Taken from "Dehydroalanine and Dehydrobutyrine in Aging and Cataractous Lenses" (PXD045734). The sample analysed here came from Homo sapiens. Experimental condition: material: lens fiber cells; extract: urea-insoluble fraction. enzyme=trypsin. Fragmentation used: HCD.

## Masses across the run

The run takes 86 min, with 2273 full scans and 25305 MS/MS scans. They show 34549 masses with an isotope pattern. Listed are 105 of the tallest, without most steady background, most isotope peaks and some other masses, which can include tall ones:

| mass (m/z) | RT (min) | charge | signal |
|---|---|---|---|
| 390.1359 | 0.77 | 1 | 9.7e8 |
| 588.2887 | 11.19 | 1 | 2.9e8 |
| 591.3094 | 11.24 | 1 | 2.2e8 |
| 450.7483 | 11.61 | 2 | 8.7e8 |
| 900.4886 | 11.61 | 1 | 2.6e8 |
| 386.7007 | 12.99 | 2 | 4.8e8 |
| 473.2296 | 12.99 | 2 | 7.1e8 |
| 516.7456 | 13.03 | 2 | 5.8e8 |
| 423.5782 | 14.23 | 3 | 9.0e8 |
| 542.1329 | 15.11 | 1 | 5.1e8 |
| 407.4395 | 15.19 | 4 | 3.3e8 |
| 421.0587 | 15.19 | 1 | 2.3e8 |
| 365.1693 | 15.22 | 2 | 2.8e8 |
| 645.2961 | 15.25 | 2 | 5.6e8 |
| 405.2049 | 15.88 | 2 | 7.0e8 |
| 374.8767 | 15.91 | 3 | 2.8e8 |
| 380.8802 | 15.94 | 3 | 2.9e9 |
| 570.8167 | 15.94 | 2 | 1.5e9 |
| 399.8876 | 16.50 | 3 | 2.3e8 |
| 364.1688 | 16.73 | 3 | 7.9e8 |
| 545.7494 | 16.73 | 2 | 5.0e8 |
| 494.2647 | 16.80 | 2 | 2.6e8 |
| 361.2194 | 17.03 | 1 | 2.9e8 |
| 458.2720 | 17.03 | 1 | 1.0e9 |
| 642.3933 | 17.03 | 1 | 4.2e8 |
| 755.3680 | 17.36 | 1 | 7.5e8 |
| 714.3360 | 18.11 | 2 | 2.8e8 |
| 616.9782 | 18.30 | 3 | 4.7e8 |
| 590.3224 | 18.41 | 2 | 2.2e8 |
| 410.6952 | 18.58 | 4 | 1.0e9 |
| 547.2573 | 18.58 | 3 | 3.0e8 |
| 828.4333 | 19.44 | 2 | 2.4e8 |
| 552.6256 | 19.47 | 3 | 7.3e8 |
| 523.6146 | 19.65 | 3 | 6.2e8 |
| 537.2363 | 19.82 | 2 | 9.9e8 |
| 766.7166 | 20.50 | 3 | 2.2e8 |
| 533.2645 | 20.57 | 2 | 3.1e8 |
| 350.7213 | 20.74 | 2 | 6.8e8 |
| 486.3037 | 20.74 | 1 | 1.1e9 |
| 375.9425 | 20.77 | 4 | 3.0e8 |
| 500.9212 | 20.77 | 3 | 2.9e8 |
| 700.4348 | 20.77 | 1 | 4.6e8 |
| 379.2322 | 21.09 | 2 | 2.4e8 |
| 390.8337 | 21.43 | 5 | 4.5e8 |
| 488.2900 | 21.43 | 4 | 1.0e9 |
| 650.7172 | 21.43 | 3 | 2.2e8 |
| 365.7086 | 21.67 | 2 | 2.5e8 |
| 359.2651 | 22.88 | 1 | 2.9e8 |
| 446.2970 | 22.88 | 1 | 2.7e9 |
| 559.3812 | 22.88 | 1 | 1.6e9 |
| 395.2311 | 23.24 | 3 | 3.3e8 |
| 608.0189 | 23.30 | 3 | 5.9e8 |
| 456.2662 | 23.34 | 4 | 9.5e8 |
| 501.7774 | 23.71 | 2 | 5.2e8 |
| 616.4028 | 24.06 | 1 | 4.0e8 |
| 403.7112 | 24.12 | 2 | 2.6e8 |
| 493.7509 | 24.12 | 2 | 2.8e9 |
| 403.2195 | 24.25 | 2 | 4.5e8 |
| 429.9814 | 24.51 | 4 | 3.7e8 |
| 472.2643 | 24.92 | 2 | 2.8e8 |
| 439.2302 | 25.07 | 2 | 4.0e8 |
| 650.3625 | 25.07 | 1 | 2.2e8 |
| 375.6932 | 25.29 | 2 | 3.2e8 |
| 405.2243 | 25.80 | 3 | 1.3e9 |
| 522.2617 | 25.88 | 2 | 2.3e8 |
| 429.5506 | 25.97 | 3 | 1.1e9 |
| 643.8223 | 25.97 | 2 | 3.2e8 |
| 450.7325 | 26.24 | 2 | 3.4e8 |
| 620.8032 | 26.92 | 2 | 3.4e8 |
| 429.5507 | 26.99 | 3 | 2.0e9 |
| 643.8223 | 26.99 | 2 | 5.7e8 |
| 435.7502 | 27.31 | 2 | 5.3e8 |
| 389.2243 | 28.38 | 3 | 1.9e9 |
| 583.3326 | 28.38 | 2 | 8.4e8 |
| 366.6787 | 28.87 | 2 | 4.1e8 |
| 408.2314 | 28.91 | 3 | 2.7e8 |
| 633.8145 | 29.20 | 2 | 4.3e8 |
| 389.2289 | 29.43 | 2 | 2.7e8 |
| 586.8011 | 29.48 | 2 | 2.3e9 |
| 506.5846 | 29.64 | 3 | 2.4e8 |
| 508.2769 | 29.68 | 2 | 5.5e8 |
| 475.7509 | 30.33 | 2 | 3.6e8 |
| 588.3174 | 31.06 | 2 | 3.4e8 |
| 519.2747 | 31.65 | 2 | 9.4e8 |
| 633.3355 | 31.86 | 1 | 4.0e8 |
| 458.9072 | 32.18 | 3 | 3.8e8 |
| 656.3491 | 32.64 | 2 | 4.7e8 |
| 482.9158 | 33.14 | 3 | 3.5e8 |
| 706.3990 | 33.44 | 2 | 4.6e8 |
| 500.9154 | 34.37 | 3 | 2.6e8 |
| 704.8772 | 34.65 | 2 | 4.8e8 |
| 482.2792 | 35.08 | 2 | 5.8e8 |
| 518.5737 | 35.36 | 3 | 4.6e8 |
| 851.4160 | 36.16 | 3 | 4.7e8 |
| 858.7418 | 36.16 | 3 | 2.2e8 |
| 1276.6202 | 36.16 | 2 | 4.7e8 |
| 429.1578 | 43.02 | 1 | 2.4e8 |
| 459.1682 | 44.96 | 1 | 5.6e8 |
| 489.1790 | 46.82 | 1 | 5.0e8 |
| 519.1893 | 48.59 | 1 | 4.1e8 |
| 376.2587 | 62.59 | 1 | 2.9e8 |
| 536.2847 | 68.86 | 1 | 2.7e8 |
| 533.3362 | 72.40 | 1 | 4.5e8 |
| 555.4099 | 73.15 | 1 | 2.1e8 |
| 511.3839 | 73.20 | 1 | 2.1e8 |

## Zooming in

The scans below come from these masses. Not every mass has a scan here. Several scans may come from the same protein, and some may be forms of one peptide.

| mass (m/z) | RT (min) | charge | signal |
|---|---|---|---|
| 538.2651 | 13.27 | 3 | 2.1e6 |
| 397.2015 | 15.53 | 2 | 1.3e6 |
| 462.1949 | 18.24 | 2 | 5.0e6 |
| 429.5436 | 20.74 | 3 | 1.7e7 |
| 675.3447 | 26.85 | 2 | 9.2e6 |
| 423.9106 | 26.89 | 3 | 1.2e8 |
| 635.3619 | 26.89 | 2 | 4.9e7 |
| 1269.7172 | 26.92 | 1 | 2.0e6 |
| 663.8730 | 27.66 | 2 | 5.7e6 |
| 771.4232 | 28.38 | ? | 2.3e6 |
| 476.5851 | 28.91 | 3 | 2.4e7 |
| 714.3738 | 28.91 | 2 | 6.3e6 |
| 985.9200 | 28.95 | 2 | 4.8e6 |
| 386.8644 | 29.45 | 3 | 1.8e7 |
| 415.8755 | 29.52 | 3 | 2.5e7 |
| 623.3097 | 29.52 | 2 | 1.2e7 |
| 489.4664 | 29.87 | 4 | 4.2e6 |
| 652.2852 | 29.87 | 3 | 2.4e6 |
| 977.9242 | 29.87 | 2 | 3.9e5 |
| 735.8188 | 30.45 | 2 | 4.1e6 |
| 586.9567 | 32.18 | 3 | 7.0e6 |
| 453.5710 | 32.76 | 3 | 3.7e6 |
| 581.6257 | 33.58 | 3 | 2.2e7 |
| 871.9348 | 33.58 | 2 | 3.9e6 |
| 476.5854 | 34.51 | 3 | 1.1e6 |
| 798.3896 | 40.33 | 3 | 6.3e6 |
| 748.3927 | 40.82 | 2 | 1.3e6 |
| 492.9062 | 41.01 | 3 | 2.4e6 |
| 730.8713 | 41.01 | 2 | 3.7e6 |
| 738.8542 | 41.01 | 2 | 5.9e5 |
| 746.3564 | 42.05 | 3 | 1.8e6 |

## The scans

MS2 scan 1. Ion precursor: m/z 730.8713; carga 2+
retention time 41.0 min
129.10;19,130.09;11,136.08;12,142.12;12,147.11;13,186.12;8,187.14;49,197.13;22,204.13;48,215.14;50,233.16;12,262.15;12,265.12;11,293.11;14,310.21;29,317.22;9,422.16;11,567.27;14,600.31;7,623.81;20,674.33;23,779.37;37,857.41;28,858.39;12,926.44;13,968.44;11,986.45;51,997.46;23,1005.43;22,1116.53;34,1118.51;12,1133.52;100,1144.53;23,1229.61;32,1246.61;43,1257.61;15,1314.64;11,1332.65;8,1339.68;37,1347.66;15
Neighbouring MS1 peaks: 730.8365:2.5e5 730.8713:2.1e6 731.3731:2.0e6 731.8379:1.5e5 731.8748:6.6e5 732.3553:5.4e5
Matched peaks: no assignments
Likeliest peptide: no peptide assigned

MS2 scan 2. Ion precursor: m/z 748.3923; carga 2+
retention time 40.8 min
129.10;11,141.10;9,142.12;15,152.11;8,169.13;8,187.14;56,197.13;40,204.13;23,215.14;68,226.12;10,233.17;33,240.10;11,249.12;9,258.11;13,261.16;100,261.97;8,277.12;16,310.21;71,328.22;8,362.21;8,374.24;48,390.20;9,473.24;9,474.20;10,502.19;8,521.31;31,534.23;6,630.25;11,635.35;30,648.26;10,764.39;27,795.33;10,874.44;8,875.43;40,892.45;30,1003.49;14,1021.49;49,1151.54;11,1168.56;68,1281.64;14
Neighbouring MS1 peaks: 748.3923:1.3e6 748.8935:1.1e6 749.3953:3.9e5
Matched peaks: no assignments
Likeliest peptide: no peptide assigned

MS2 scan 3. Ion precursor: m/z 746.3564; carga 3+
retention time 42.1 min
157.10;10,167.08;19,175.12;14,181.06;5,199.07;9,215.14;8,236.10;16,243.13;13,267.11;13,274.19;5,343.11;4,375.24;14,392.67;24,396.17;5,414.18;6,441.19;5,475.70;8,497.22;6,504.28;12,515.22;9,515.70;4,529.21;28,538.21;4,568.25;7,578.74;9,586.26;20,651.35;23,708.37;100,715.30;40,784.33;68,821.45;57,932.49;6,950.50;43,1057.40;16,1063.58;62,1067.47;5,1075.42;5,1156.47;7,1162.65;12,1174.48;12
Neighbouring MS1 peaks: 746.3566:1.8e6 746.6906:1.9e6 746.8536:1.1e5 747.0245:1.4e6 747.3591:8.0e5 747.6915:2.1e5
Matched peaks:
mz,ion
175.12,y1
274.19,y2
375.24,y3
504.28,y4
651.35,y5
708.37,y6
821.45,y7
950.50,y8
1063.58,y9
1162.65,y10
267.11,b2
414.18,b3
515.22,b4
586.26,b5
715.30,b6
1075.42,b9
538.21,b9^2+
1174.48,b10
932.49,y8-H2O
396.17,b3-H2O
497.22,b4-H2O
568.25,b5-H2O
1057.40,b9-H2O
529.21,b9-H2O^2+
1156.47,b10-H2O
578.74,b10-H2O^2+
215.14,internal-LE-CO
243.13,internal-LE
Likeliest peptide: HEFTAEC[+57.0215]P[+15.9949]SVLELGFETVR
ID confidence: medium

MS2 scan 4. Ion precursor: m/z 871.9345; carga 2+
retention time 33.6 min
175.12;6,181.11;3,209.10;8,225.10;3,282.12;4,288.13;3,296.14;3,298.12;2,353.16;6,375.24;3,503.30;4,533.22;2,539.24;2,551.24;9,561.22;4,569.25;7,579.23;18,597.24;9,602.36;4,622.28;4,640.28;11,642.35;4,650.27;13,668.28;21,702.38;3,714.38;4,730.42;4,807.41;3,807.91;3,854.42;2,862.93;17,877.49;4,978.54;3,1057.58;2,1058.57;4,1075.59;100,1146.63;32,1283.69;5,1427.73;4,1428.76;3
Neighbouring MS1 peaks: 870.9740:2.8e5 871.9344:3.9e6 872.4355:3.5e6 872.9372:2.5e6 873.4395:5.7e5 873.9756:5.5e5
Matched peaks:
mz,ion
175.12,y1
375.24,y3
503.30,y4
602.36,y5
730.42,y6
877.49,y7
978.54,y8
1075.59,y9
1146.63,y10
1283.69,y11
642.35,y11^2+
1427.73,y13
714.38,y13^2+
807.41,y14^2+
597.24,b5
668.28,b6
1057.58,y9-H2O
1058.57,y9-NH3
298.12,b2-H2O
579.23,b5-H2O
650.27,b6-H2O
288.13,a2
569.25,a5
640.28,a6
862.93,prec-H2O^2+
181.11,internal-HA-CO
209.10,internal-HA
225.10,internal-SH
282.12,internal-GSH
296.14,internal-SHA
353.16,internal-GSHA
807.91,y14^2+ 13C
Likeliest peptide: EWGSHAPTFQVQSIR
ID confidence: high

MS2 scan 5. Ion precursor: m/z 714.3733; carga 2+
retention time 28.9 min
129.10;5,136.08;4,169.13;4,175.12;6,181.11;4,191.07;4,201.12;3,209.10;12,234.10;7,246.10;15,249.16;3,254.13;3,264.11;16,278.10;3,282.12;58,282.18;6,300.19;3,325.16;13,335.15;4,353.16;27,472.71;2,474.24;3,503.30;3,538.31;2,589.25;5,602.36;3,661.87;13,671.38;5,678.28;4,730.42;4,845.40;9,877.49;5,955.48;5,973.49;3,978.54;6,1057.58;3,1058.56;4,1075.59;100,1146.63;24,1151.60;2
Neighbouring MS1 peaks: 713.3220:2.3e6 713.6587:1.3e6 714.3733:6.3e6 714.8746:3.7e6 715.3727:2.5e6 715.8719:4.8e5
Relative to scan 4, this peptide measures about 315.12 Da lighter. Shared peaks include scan 4's y1, y4, y5, y6, y7, y8, y9 and y10. Moved by the same mass: scan 4's b5 to 282.12 (b3 here), b6 to 353.16 (b4 here).
Matched peaks:
mz,ion
175.12,y1
503.30,y4
602.36,y5
730.42,y6
877.49,y7
978.54,y8
1075.59,y9
1146.63,y10
282.12,b3
353.16,b4
1057.58,y9-H2O
1058.56,y9-NH3
264.11,b3-H2O
335.15,b4-H2O
254.13,a3
325.16,a4
181.11,internal-HA-CO
201.12,internal-SI
209.10,internal-HA
474.24,internal-PTFQ
Likeliest peptide: GSHAPTFQVQSIR
ID confidence: high

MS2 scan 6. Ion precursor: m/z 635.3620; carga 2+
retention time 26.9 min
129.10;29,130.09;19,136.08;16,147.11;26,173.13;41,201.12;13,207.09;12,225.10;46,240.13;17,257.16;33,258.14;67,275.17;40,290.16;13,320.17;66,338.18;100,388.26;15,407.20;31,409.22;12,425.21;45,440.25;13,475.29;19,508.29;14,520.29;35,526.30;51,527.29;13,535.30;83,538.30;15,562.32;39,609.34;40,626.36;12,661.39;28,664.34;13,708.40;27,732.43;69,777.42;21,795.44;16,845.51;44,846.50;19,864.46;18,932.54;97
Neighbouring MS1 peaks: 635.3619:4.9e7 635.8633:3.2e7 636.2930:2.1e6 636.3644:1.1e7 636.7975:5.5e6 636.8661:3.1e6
Matched peaks:
mz,ion
147.11,y1
275.17,y2
388.26,y3
475.29,y4
562.32,y5
661.39,y6
732.43,y7
845.51,y8
932.54,y9
535.30,y10^2+
201.12,b2
338.18,b3
425.21,b4
538.30,b5
609.34,b6
708.40,b7
795.44,b8
129.10,y1-H2O
130.09,y1-NH3
257.16,y2-H2O
258.14,y2-NH3
526.30,y10-H2O^2+
320.17,b3-H2O
407.20,b4-H2O
520.29,b5-H2O
777.42,b8-H2O
864.46,b9-H2O
173.13,a2
626.36,prec-H2O^2+
207.09,internal-HS-H2O
225.10,internal-HS
409.22,internal-HSIA
Likeliest peptide: SLHSIAVSSIQK
ID confidence: high

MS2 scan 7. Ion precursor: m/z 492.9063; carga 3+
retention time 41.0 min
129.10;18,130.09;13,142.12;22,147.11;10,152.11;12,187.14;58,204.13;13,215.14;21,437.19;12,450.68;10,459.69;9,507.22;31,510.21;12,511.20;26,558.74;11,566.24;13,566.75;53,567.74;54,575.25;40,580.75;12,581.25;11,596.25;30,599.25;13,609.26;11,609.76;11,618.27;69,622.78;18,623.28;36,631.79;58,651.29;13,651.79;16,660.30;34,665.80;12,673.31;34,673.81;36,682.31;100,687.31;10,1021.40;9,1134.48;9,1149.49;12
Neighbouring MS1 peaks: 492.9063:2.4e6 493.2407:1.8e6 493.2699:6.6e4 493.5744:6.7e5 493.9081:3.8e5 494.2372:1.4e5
Matched peaks:
mz,ion
147.11,y1
204.13,y2
437.19,y7^2+
1149.49,y9
575.25,y9^2+
631.79,y10^2+
682.31,y11^2+
215.14,b2
129.10,y1-H2O
130.09,y1-NH3
566.24,y9-H2O^2+
622.78,y10-H2O^2+
623.28,y10-NH3^2+
673.31,y11-H2O^2+
673.81,y11-NH3^2+
187.14,a2
Likeliest peptide: LTIFEQENFLGK with a calcium ion in place of two protons (+37.947 Da); the site is not settled
ID confidence: fairly high

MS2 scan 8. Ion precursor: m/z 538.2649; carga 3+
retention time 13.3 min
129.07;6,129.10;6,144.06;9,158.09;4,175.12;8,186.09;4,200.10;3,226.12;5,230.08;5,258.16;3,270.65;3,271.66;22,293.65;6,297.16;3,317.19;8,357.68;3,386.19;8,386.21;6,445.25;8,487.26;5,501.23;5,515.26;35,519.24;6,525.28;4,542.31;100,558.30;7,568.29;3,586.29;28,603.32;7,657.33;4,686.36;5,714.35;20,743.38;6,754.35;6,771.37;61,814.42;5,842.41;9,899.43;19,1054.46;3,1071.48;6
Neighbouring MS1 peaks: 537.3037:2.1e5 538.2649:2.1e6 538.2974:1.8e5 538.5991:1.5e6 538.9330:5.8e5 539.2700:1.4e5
Matched peaks: no assignments
Likeliest peptide: unknown

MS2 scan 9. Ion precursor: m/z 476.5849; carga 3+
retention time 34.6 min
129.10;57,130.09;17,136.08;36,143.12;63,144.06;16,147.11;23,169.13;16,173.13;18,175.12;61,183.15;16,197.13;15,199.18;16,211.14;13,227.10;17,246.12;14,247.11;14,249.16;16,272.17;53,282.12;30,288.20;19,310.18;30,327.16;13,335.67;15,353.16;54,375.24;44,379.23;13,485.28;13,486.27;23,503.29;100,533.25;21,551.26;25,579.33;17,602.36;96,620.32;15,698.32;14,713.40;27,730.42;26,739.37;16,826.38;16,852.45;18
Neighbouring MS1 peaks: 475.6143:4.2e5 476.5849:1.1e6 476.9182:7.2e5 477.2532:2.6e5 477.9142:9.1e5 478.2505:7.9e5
The same neutral mass as scan 5, in a different charge state, but 6 min later. Shared peaks include scan 5's b3, b4, y1, y4, y5 and y6.
Matched peaks:
mz,ion
175.12,y1
288.20,y2
375.24,y3
503.29,y4
602.36,y5
730.42,y6
282.12,b3
353.16,b4
551.26,b6
698.32,b7
826.38,b8
485.28,y4-H2O
486.27,y4-NH3
713.40,y6-NH3
533.25,b6-H2O
Likeliest peptide: GSHAPTFQVQSIR
ID confidence: high

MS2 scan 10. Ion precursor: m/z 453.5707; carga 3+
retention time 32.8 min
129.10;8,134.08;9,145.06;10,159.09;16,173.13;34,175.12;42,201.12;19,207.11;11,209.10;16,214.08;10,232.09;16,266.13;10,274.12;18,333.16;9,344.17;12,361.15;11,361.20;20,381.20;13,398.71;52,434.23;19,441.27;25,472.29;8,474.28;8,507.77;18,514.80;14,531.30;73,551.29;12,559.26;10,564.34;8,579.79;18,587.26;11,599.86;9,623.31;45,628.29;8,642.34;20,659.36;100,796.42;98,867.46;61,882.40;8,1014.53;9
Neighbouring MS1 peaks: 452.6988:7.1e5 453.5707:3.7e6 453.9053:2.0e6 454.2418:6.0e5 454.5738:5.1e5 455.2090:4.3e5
Matched peaks:
mz,ion
175.12,y1
361.20,y2
474.28,y3
531.30,y4
659.36,y5
796.42,y6
398.71,y6^2+
867.46,y7
434.23,y7^2+
1014.53,y8
507.77,y8^2+
551.29,y9^2+
579.79,y10^2+
623.31,y11^2+
201.12,b2
344.17,y2-NH3
642.34,y5-NH3
173.13,a2
145.06,internal-SG
209.10,internal-AH
214.08,internal-SGS-H2O
232.09,internal-SGS
266.13,internal-HQ
159.09,immonium W
Likeliest peptide: LSGSFAHQGLWR
ID confidence: high

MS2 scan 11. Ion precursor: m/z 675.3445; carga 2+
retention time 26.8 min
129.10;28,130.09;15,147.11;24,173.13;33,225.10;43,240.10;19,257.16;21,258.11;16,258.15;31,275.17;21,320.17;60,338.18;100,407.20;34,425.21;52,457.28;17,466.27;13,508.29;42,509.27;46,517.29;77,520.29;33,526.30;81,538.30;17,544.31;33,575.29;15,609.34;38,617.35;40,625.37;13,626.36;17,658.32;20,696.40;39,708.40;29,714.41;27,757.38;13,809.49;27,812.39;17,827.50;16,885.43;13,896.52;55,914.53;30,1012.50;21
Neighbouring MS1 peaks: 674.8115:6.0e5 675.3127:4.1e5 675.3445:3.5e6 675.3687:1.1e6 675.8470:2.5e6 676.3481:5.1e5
Relative to scan 6, this peptide measures about 79.97 Da heavier. Recurring here: that scan's b3, b4, b5, b6, b7, y1 and y2. Shifted by that mass, divided by the ion's charge: that scan's y7 to 812.39, y9 to 1012.50, y10^2+ to 575.29.
Matched peaks:
mz,ion
147.11,y1
275.17,y2
812.39,y7
1012.50,y9
575.29,y10^2+
338.18,b3
425.21,b4
538.30,b5
609.34,b6
708.40,b7
129.10,y1-H2O
130.09,y1-NH3
257.16,y2-H2O
258.15,y2-NH3
457.28,y4-H3PO4
544.31,y5-H3PO4
714.41,y7-H3PO4
827.50,y8-H3PO4
914.53,y9-H3PO4
526.30,y10-H3PO4^2+
320.17,b3-H2O
407.20,b4-H2O
520.29,b5-H2O
173.13,a2
626.36,prec-H3PO4^2+
225.10,internal-HS
Likeliest peptide: SLHSIAVSS[+79.9663]IQK
ID confidence: medium
Other possibilities: SLHSIAVS[+79.9663]SIQK, very low
Too few site-determining ions to place the modification firmly.

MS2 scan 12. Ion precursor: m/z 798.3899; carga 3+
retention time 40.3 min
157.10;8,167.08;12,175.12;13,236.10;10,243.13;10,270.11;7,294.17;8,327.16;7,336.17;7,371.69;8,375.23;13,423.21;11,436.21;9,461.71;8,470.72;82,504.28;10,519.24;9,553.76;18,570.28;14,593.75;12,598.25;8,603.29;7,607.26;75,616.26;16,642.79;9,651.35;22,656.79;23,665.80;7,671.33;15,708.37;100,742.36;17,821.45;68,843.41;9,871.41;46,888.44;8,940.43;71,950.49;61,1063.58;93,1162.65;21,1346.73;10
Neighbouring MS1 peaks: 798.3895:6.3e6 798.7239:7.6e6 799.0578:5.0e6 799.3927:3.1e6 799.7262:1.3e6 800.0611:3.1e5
Matched peaks:
mz,ion
175.12,y1
375.23,y3
504.28,y4
651.35,y5
708.37,y6
821.45,y7
950.49,y8
1063.58,y9
1162.65,y10
294.17,b2
423.21,b3
570.28,b4
671.33,b5
336.17,b5^2+
742.36,b6
371.69,b6^2+
871.41,b7
436.21,b7^2+
616.26,b10^2+
665.80,b11^2+
843.41,b14^2+
327.16,b5-H2O^2+
607.26,b10-H2O^2+
656.79,b11-H2O^2+
243.13,internal-LE
Likeliest peptide: RHEFTAEC[+57.0215]P[+15.9949]SVLELGFETVR
ID confidence: medium

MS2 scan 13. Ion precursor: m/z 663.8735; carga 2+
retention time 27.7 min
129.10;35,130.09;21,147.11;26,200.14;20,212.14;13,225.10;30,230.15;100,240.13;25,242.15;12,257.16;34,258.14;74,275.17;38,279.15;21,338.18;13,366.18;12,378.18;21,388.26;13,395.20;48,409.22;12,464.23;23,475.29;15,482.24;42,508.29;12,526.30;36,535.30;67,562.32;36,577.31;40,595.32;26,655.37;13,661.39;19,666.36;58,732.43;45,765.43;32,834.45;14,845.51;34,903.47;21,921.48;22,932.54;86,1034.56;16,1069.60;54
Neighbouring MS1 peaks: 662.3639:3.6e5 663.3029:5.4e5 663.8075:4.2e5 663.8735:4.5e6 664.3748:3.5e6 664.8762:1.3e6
Against scan 6, this peptide measures about 57.02 Da heavier. The peaks in common include scan 6's y3, y4, y5, y6, y7, y8, y9 and y10^2+. Moved by the same mass: that scan's b2 to 258.14, b3 to 395.20, b4 to 482.24, b5 to 595.32, b6 to 666.36.
Matched peaks:
mz,ion
147.11,y1
275.17,y2
388.26,y3
475.29,y4
562.32,y5
661.39,y6
732.43,y7
845.51,y8
932.54,y9
1069.60,y10
535.30,y10^2+
258.14,b2
395.20,b3
482.24,b4
595.32,b5
666.36,b6
765.43,b7
129.10,y1-H2O
130.09,y1-NH3
257.16,y2-H2O
526.30,y10-H2O^2+
240.13,b2-H2O
464.23,b4-H2O
577.31,b5-H2O
834.45,b8-H2O
921.48,b9-H2O
1034.56,b10-H2O
230.15,a2
225.10,internal-HS
242.15,internal-IQ
338.18,internal-LHS
409.22,internal-HSIA
Likeliest peptide: [+57.0215]-SLHSIAVSSIQK
ID confidence: medium

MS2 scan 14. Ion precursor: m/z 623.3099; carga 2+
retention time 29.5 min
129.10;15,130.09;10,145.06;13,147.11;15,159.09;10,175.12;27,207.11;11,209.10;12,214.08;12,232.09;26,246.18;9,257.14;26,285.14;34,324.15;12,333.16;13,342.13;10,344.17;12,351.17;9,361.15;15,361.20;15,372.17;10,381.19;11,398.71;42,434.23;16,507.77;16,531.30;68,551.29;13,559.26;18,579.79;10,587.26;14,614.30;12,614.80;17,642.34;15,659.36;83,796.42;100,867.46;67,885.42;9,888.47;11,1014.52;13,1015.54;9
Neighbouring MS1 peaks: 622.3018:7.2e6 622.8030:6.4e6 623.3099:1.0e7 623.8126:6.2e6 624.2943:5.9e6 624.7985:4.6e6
Relative to scan 10, this peptide measures about 113.09 Da lighter. The peaks in common include scan 10's y6, y6^2+, y7, y7^2+, y8, y8^2+, y9^2+ and y10^2+.
Matched peaks:
mz,ion
175.12,y1
361.20,y2
531.30,y4
659.36,y5
796.42,y6
398.71,y6^2+
867.46,y7
434.23,y7^2+
1014.52,y8
507.77,y8^2+
551.29,y9^2+
579.79,y10^2+
145.06,b2
232.09,b3
587.26,b6
885.42,b9
344.17,y2-NH3
642.34,y5-NH3
214.08,b3-H2O
361.15,b4-H2O
559.26,a6
614.30,prec-H2O^2+
614.80,prec-NH3^2+
209.10,internal-AH
159.09,immonium W
Likeliest peptide: SGSFAHQGLWR
ID confidence: high

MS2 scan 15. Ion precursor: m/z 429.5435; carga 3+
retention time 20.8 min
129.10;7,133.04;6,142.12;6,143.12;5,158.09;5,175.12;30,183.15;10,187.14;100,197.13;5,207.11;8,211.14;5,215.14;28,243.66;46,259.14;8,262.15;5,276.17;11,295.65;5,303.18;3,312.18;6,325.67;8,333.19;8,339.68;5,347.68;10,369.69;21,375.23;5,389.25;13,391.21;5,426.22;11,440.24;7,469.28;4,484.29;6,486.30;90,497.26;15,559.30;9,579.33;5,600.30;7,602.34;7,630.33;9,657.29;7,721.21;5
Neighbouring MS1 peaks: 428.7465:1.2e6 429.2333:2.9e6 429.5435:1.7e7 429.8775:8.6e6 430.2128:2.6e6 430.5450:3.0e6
Matched peaks:
mz,ion
175.12,y1
312.18,y2
426.22,y3
497.26,y4
657.29,y5
600.30,y10^2+
391.21,b3
559.30,b5
630.33,b6
158.09,y1-NH3
207.11,a2
602.34,a6
133.04,immonium C(cam)
Likeliest peptide: SFRPAAC[+57.0215]ANHR
ID confidence: high

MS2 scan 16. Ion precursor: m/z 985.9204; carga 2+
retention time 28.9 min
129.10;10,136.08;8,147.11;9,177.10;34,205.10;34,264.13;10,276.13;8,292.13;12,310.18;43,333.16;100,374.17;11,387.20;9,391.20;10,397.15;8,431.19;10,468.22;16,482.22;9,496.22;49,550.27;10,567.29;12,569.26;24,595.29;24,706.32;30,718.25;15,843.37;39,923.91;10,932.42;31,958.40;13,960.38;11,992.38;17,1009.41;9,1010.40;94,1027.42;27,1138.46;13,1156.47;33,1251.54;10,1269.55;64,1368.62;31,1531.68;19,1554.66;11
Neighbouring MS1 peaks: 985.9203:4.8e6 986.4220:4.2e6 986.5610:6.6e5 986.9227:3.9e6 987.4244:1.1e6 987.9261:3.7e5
Matched peaks: no assignments
Likeliest peptide: no reliable match

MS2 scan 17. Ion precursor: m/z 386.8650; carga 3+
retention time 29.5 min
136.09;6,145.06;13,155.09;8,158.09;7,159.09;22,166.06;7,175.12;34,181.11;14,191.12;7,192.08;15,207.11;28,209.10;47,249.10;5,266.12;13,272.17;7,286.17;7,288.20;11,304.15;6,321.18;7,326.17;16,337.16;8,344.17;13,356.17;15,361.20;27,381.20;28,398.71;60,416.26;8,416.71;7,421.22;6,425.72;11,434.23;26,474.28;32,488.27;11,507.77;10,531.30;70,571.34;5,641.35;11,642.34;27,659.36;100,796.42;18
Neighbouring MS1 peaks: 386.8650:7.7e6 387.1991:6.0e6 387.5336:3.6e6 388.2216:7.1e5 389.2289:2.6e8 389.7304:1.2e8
Against scan 14, this peptide measures about 87.03 Da lighter. The peaks in common include that scan's y1, y2, y4, y5, y6, y6^2+, y7^2+ and y8^2+. Shifted by that mass: that scan's b3 to 145.06 (b2 here).
Matched peaks:
mz,ion
175.12,y1
361.20,y2
474.28,y3
531.30,y4
659.36,y5
796.42,y6
398.71,y6^2+
434.23,y7^2+
507.77,y8^2+
145.06,b2
158.09,y1-NH3
344.17,y2-NH3
642.34,y5-NH3
425.72,y7-NH3^2+
181.11,internal-AH-CO
209.10,internal-AH
266.12,internal-HQ
337.16,internal-AHQ
356.17,internal-FAH
159.09,immonium W
Likeliest peptide: GSFAHQGLWR
ID confidence: high

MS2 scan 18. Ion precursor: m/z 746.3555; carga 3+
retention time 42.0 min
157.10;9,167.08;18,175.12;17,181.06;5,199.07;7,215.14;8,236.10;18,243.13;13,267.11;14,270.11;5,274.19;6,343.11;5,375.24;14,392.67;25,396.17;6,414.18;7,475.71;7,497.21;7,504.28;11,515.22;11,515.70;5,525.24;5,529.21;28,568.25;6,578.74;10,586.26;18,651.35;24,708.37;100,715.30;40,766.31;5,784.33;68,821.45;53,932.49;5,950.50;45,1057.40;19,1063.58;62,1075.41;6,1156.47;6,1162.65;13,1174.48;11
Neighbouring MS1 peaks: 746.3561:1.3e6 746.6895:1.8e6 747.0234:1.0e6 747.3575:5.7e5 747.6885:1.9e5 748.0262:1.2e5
Matched peaks:
mz,ion
175.12,y1
274.19,y2
375.24,y3
504.28,y4
651.35,y5
708.37,y6
821.45,y7
950.50,y8
1063.58,y9
1162.65,y10
267.11,b2
414.18,b3
515.22,b4
586.26,b5
715.30,b6
1075.41,b9
1174.48,b10
932.49,y8-H2O
396.17,b3-H2O
497.21,b4-H2O
568.25,b5-H2O
1057.40,b9-H2O
529.21,b9-H2O^2+
1156.47,b10-H2O
578.74,b10-H2O^2+
215.14,internal-LE-CO
243.13,internal-LE
Likeliest peptide: HEFTAEC[+57.0215]P[+15.9949]SVLELGFETVR
ID confidence: medium

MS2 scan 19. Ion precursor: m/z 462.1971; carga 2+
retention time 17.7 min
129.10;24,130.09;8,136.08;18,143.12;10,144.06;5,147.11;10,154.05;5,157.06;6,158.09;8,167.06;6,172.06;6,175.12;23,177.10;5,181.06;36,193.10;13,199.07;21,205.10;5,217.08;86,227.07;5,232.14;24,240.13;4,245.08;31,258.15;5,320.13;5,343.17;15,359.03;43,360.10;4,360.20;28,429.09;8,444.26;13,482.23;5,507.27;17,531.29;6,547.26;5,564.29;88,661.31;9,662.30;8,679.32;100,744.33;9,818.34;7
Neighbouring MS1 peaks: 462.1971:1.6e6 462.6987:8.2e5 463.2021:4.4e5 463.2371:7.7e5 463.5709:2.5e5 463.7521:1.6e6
Matched peaks:
mz,ion
175.12,y1
232.14,y2
360.20,y3
507.27,y4
564.29,y5
679.32,y6
245.08,b2
360.10,b3
158.09,y1-NH3
343.17,y3-NH3
547.26,y5-NH3
661.31,y6-H2O
662.30,y6-NH3
227.07,b2-H2O
217.08,a2
177.10,internal-GF-CO
205.10,internal-GF
320.13,internal-DGF
Likeliest peptide: DEDGFQGR
ID confidence: high

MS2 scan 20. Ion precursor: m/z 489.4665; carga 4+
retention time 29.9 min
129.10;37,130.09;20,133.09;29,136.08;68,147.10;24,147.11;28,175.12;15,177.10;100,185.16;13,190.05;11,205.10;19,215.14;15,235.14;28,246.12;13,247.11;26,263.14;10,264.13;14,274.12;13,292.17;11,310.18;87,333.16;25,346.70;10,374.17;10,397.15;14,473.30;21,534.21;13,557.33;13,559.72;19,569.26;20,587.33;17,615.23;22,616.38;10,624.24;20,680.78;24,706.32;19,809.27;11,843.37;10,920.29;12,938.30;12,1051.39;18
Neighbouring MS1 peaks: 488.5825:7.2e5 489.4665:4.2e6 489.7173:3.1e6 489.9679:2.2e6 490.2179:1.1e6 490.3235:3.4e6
Matched peaks:
mz,ion
147.11,y1
310.18,y2
569.26,y5
706.32,y6
843.37,y7
559.72,y9^2+
624.24,y10^2+
680.78,y11^2+
205.10,b2
333.16,b3
129.10,y1-H2O
130.09,y1-NH3
292.17,y2-H2O
615.23,y10-H2O^2+
177.10,a2
235.14,internal-YV-CO
263.14,internal-YV
397.15,internal-HSGD
136.08,immonium Y
Likeliest peptide: GFQYVLEC[+57.0215]DHHSGDYK
ID confidence: high

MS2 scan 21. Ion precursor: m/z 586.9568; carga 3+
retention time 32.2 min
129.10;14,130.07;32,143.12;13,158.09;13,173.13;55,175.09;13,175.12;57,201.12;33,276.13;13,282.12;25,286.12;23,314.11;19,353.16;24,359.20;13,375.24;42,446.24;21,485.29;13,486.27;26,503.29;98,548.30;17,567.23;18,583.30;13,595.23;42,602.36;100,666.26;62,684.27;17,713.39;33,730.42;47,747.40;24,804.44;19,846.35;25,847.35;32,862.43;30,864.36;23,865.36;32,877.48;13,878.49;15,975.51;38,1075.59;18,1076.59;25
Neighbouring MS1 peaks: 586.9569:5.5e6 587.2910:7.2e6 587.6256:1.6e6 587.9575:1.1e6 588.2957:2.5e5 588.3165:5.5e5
Against scan 4, this peptide measures about 15.99 Da heavier. The peaks in common include that scan's y1, y3, y4, y5, y6, y7 and y9. Shifted by that mass: scan 4's b6 to 684.27.
Matched peaks:
mz,ion
175.12,y1
375.24,y3
503.29,y4
602.36,y5
730.42,y6
877.48,y7
1075.59,y9
684.27,b6
158.09,y1-NH3
485.29,y4-H2O
486.27,y4-NH3
713.39,y6-NH3
314.11,b2-H2O
595.23,b5-H2O
666.26,b6-H2O
864.36,b8-H2O
173.13,internal-SI-CO
201.12,internal-SI
276.13,internal-FQ
282.12,internal-GSH
353.16,internal-GSHA
Likeliest peptide: EW[+15.9949]GSHAPTFQVQSIR
ID confidence: medium
Other possibilities: EWGSH[+15.9949]APTFQVQSIR, very low
Too few site-determining ions to place the modification firmly.

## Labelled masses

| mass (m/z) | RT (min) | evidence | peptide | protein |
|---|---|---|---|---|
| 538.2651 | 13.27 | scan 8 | unknown | - |
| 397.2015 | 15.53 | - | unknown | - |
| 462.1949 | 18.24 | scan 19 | DEDGFQGR | CRYBA4 |
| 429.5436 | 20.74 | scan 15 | SFRPAAC[+57.0215]ANHR | CRYBA4 |
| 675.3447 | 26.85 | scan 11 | SLHSIAVSS[+79.9663]IQK (site uncertain) | GJA8 |
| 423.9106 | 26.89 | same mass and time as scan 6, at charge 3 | SLHSIAVSSIQK | GJA8 |
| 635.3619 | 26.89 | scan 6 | SLHSIAVSSIQK | GJA8 |
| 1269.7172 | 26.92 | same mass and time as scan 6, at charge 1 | SLHSIAVSSIQK | GJA8 |
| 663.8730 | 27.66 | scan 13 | [+57.0215]-SLHSIAVSSIQK (uncertain) | GJA8, if the peptide is right |
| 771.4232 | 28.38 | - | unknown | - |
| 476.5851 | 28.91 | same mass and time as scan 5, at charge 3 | GSHAPTFQVQSIR | CRYBA4 |
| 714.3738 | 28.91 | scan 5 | GSHAPTFQVQSIR | CRYBA4 |
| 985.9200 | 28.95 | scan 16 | unknown | - |
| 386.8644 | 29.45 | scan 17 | GSFAHQGLWR | LIM2 |
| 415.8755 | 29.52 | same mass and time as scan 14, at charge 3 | SGSFAHQGLWR | LIM2 |
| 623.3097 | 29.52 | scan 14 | SGSFAHQGLWR | LIM2 |
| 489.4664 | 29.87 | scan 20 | GFQYVLEC[+57.0215]DHHSGDYK | CRYBA4 |
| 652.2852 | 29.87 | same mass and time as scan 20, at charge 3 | GFQYVLEC[+57.0215]DHHSGDYK | CRYBA4 |
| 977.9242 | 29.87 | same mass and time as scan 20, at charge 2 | GFQYVLEC[+57.0215]DHHSGDYK | CRYBA4 |
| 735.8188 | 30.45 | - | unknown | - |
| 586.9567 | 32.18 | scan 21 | EW[+15.9949]GSHAPTFQVQSIR (uncertain) | CRYBA4, if the peptide is right |
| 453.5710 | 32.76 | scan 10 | LSGSFAHQGLWR | LIM2 |
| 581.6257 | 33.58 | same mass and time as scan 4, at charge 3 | EWGSHAPTFQVQSIR | CRYBA4 |
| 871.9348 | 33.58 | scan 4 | EWGSHAPTFQVQSIR | CRYBA4 |
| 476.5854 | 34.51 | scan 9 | GSHAPTFQVQSIR | CRYBA4 |
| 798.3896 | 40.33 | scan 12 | RHEFTAEC[+57.0215]P[+15.9949]SVLELGFETVR (uncertain) | CRYBA4, if the peptide is right |
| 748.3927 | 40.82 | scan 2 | unknown | - |
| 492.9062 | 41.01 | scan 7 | LTIFEQENFLGK, carrying a calcium ion in place of two protons (+37.947 Da) at an undetermined site | CRYBA4 |
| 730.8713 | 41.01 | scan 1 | unknown | - |
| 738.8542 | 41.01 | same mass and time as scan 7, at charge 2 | LTIFEQENFLGK + a calcium ion in place of two protons (+37.947 Da) (site open) | CRYBA4 |
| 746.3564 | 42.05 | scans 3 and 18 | HEFTAEC[+57.0215]P[+15.9949]SVLELGFETVR (uncertain) | CRYBA4, if the peptide is right |

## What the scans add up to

- Scans 4, 5, 7, 9, 15, 19 and 20: 6 peptides of Beta-crystallin A4 (CRYBA4, P53673). These scans cover residues 18-25, 93-103, 107-118, 159-174 and 178-192 of its 196 residues. Scans 3, 12, 18 and 21 may belong here too.
- Scans 10, 14 and 17: 3 peptides of Lens fiber membrane intrinsic protein (LIM2, P55344). These scans cover residues 33-44 of its 173 residues.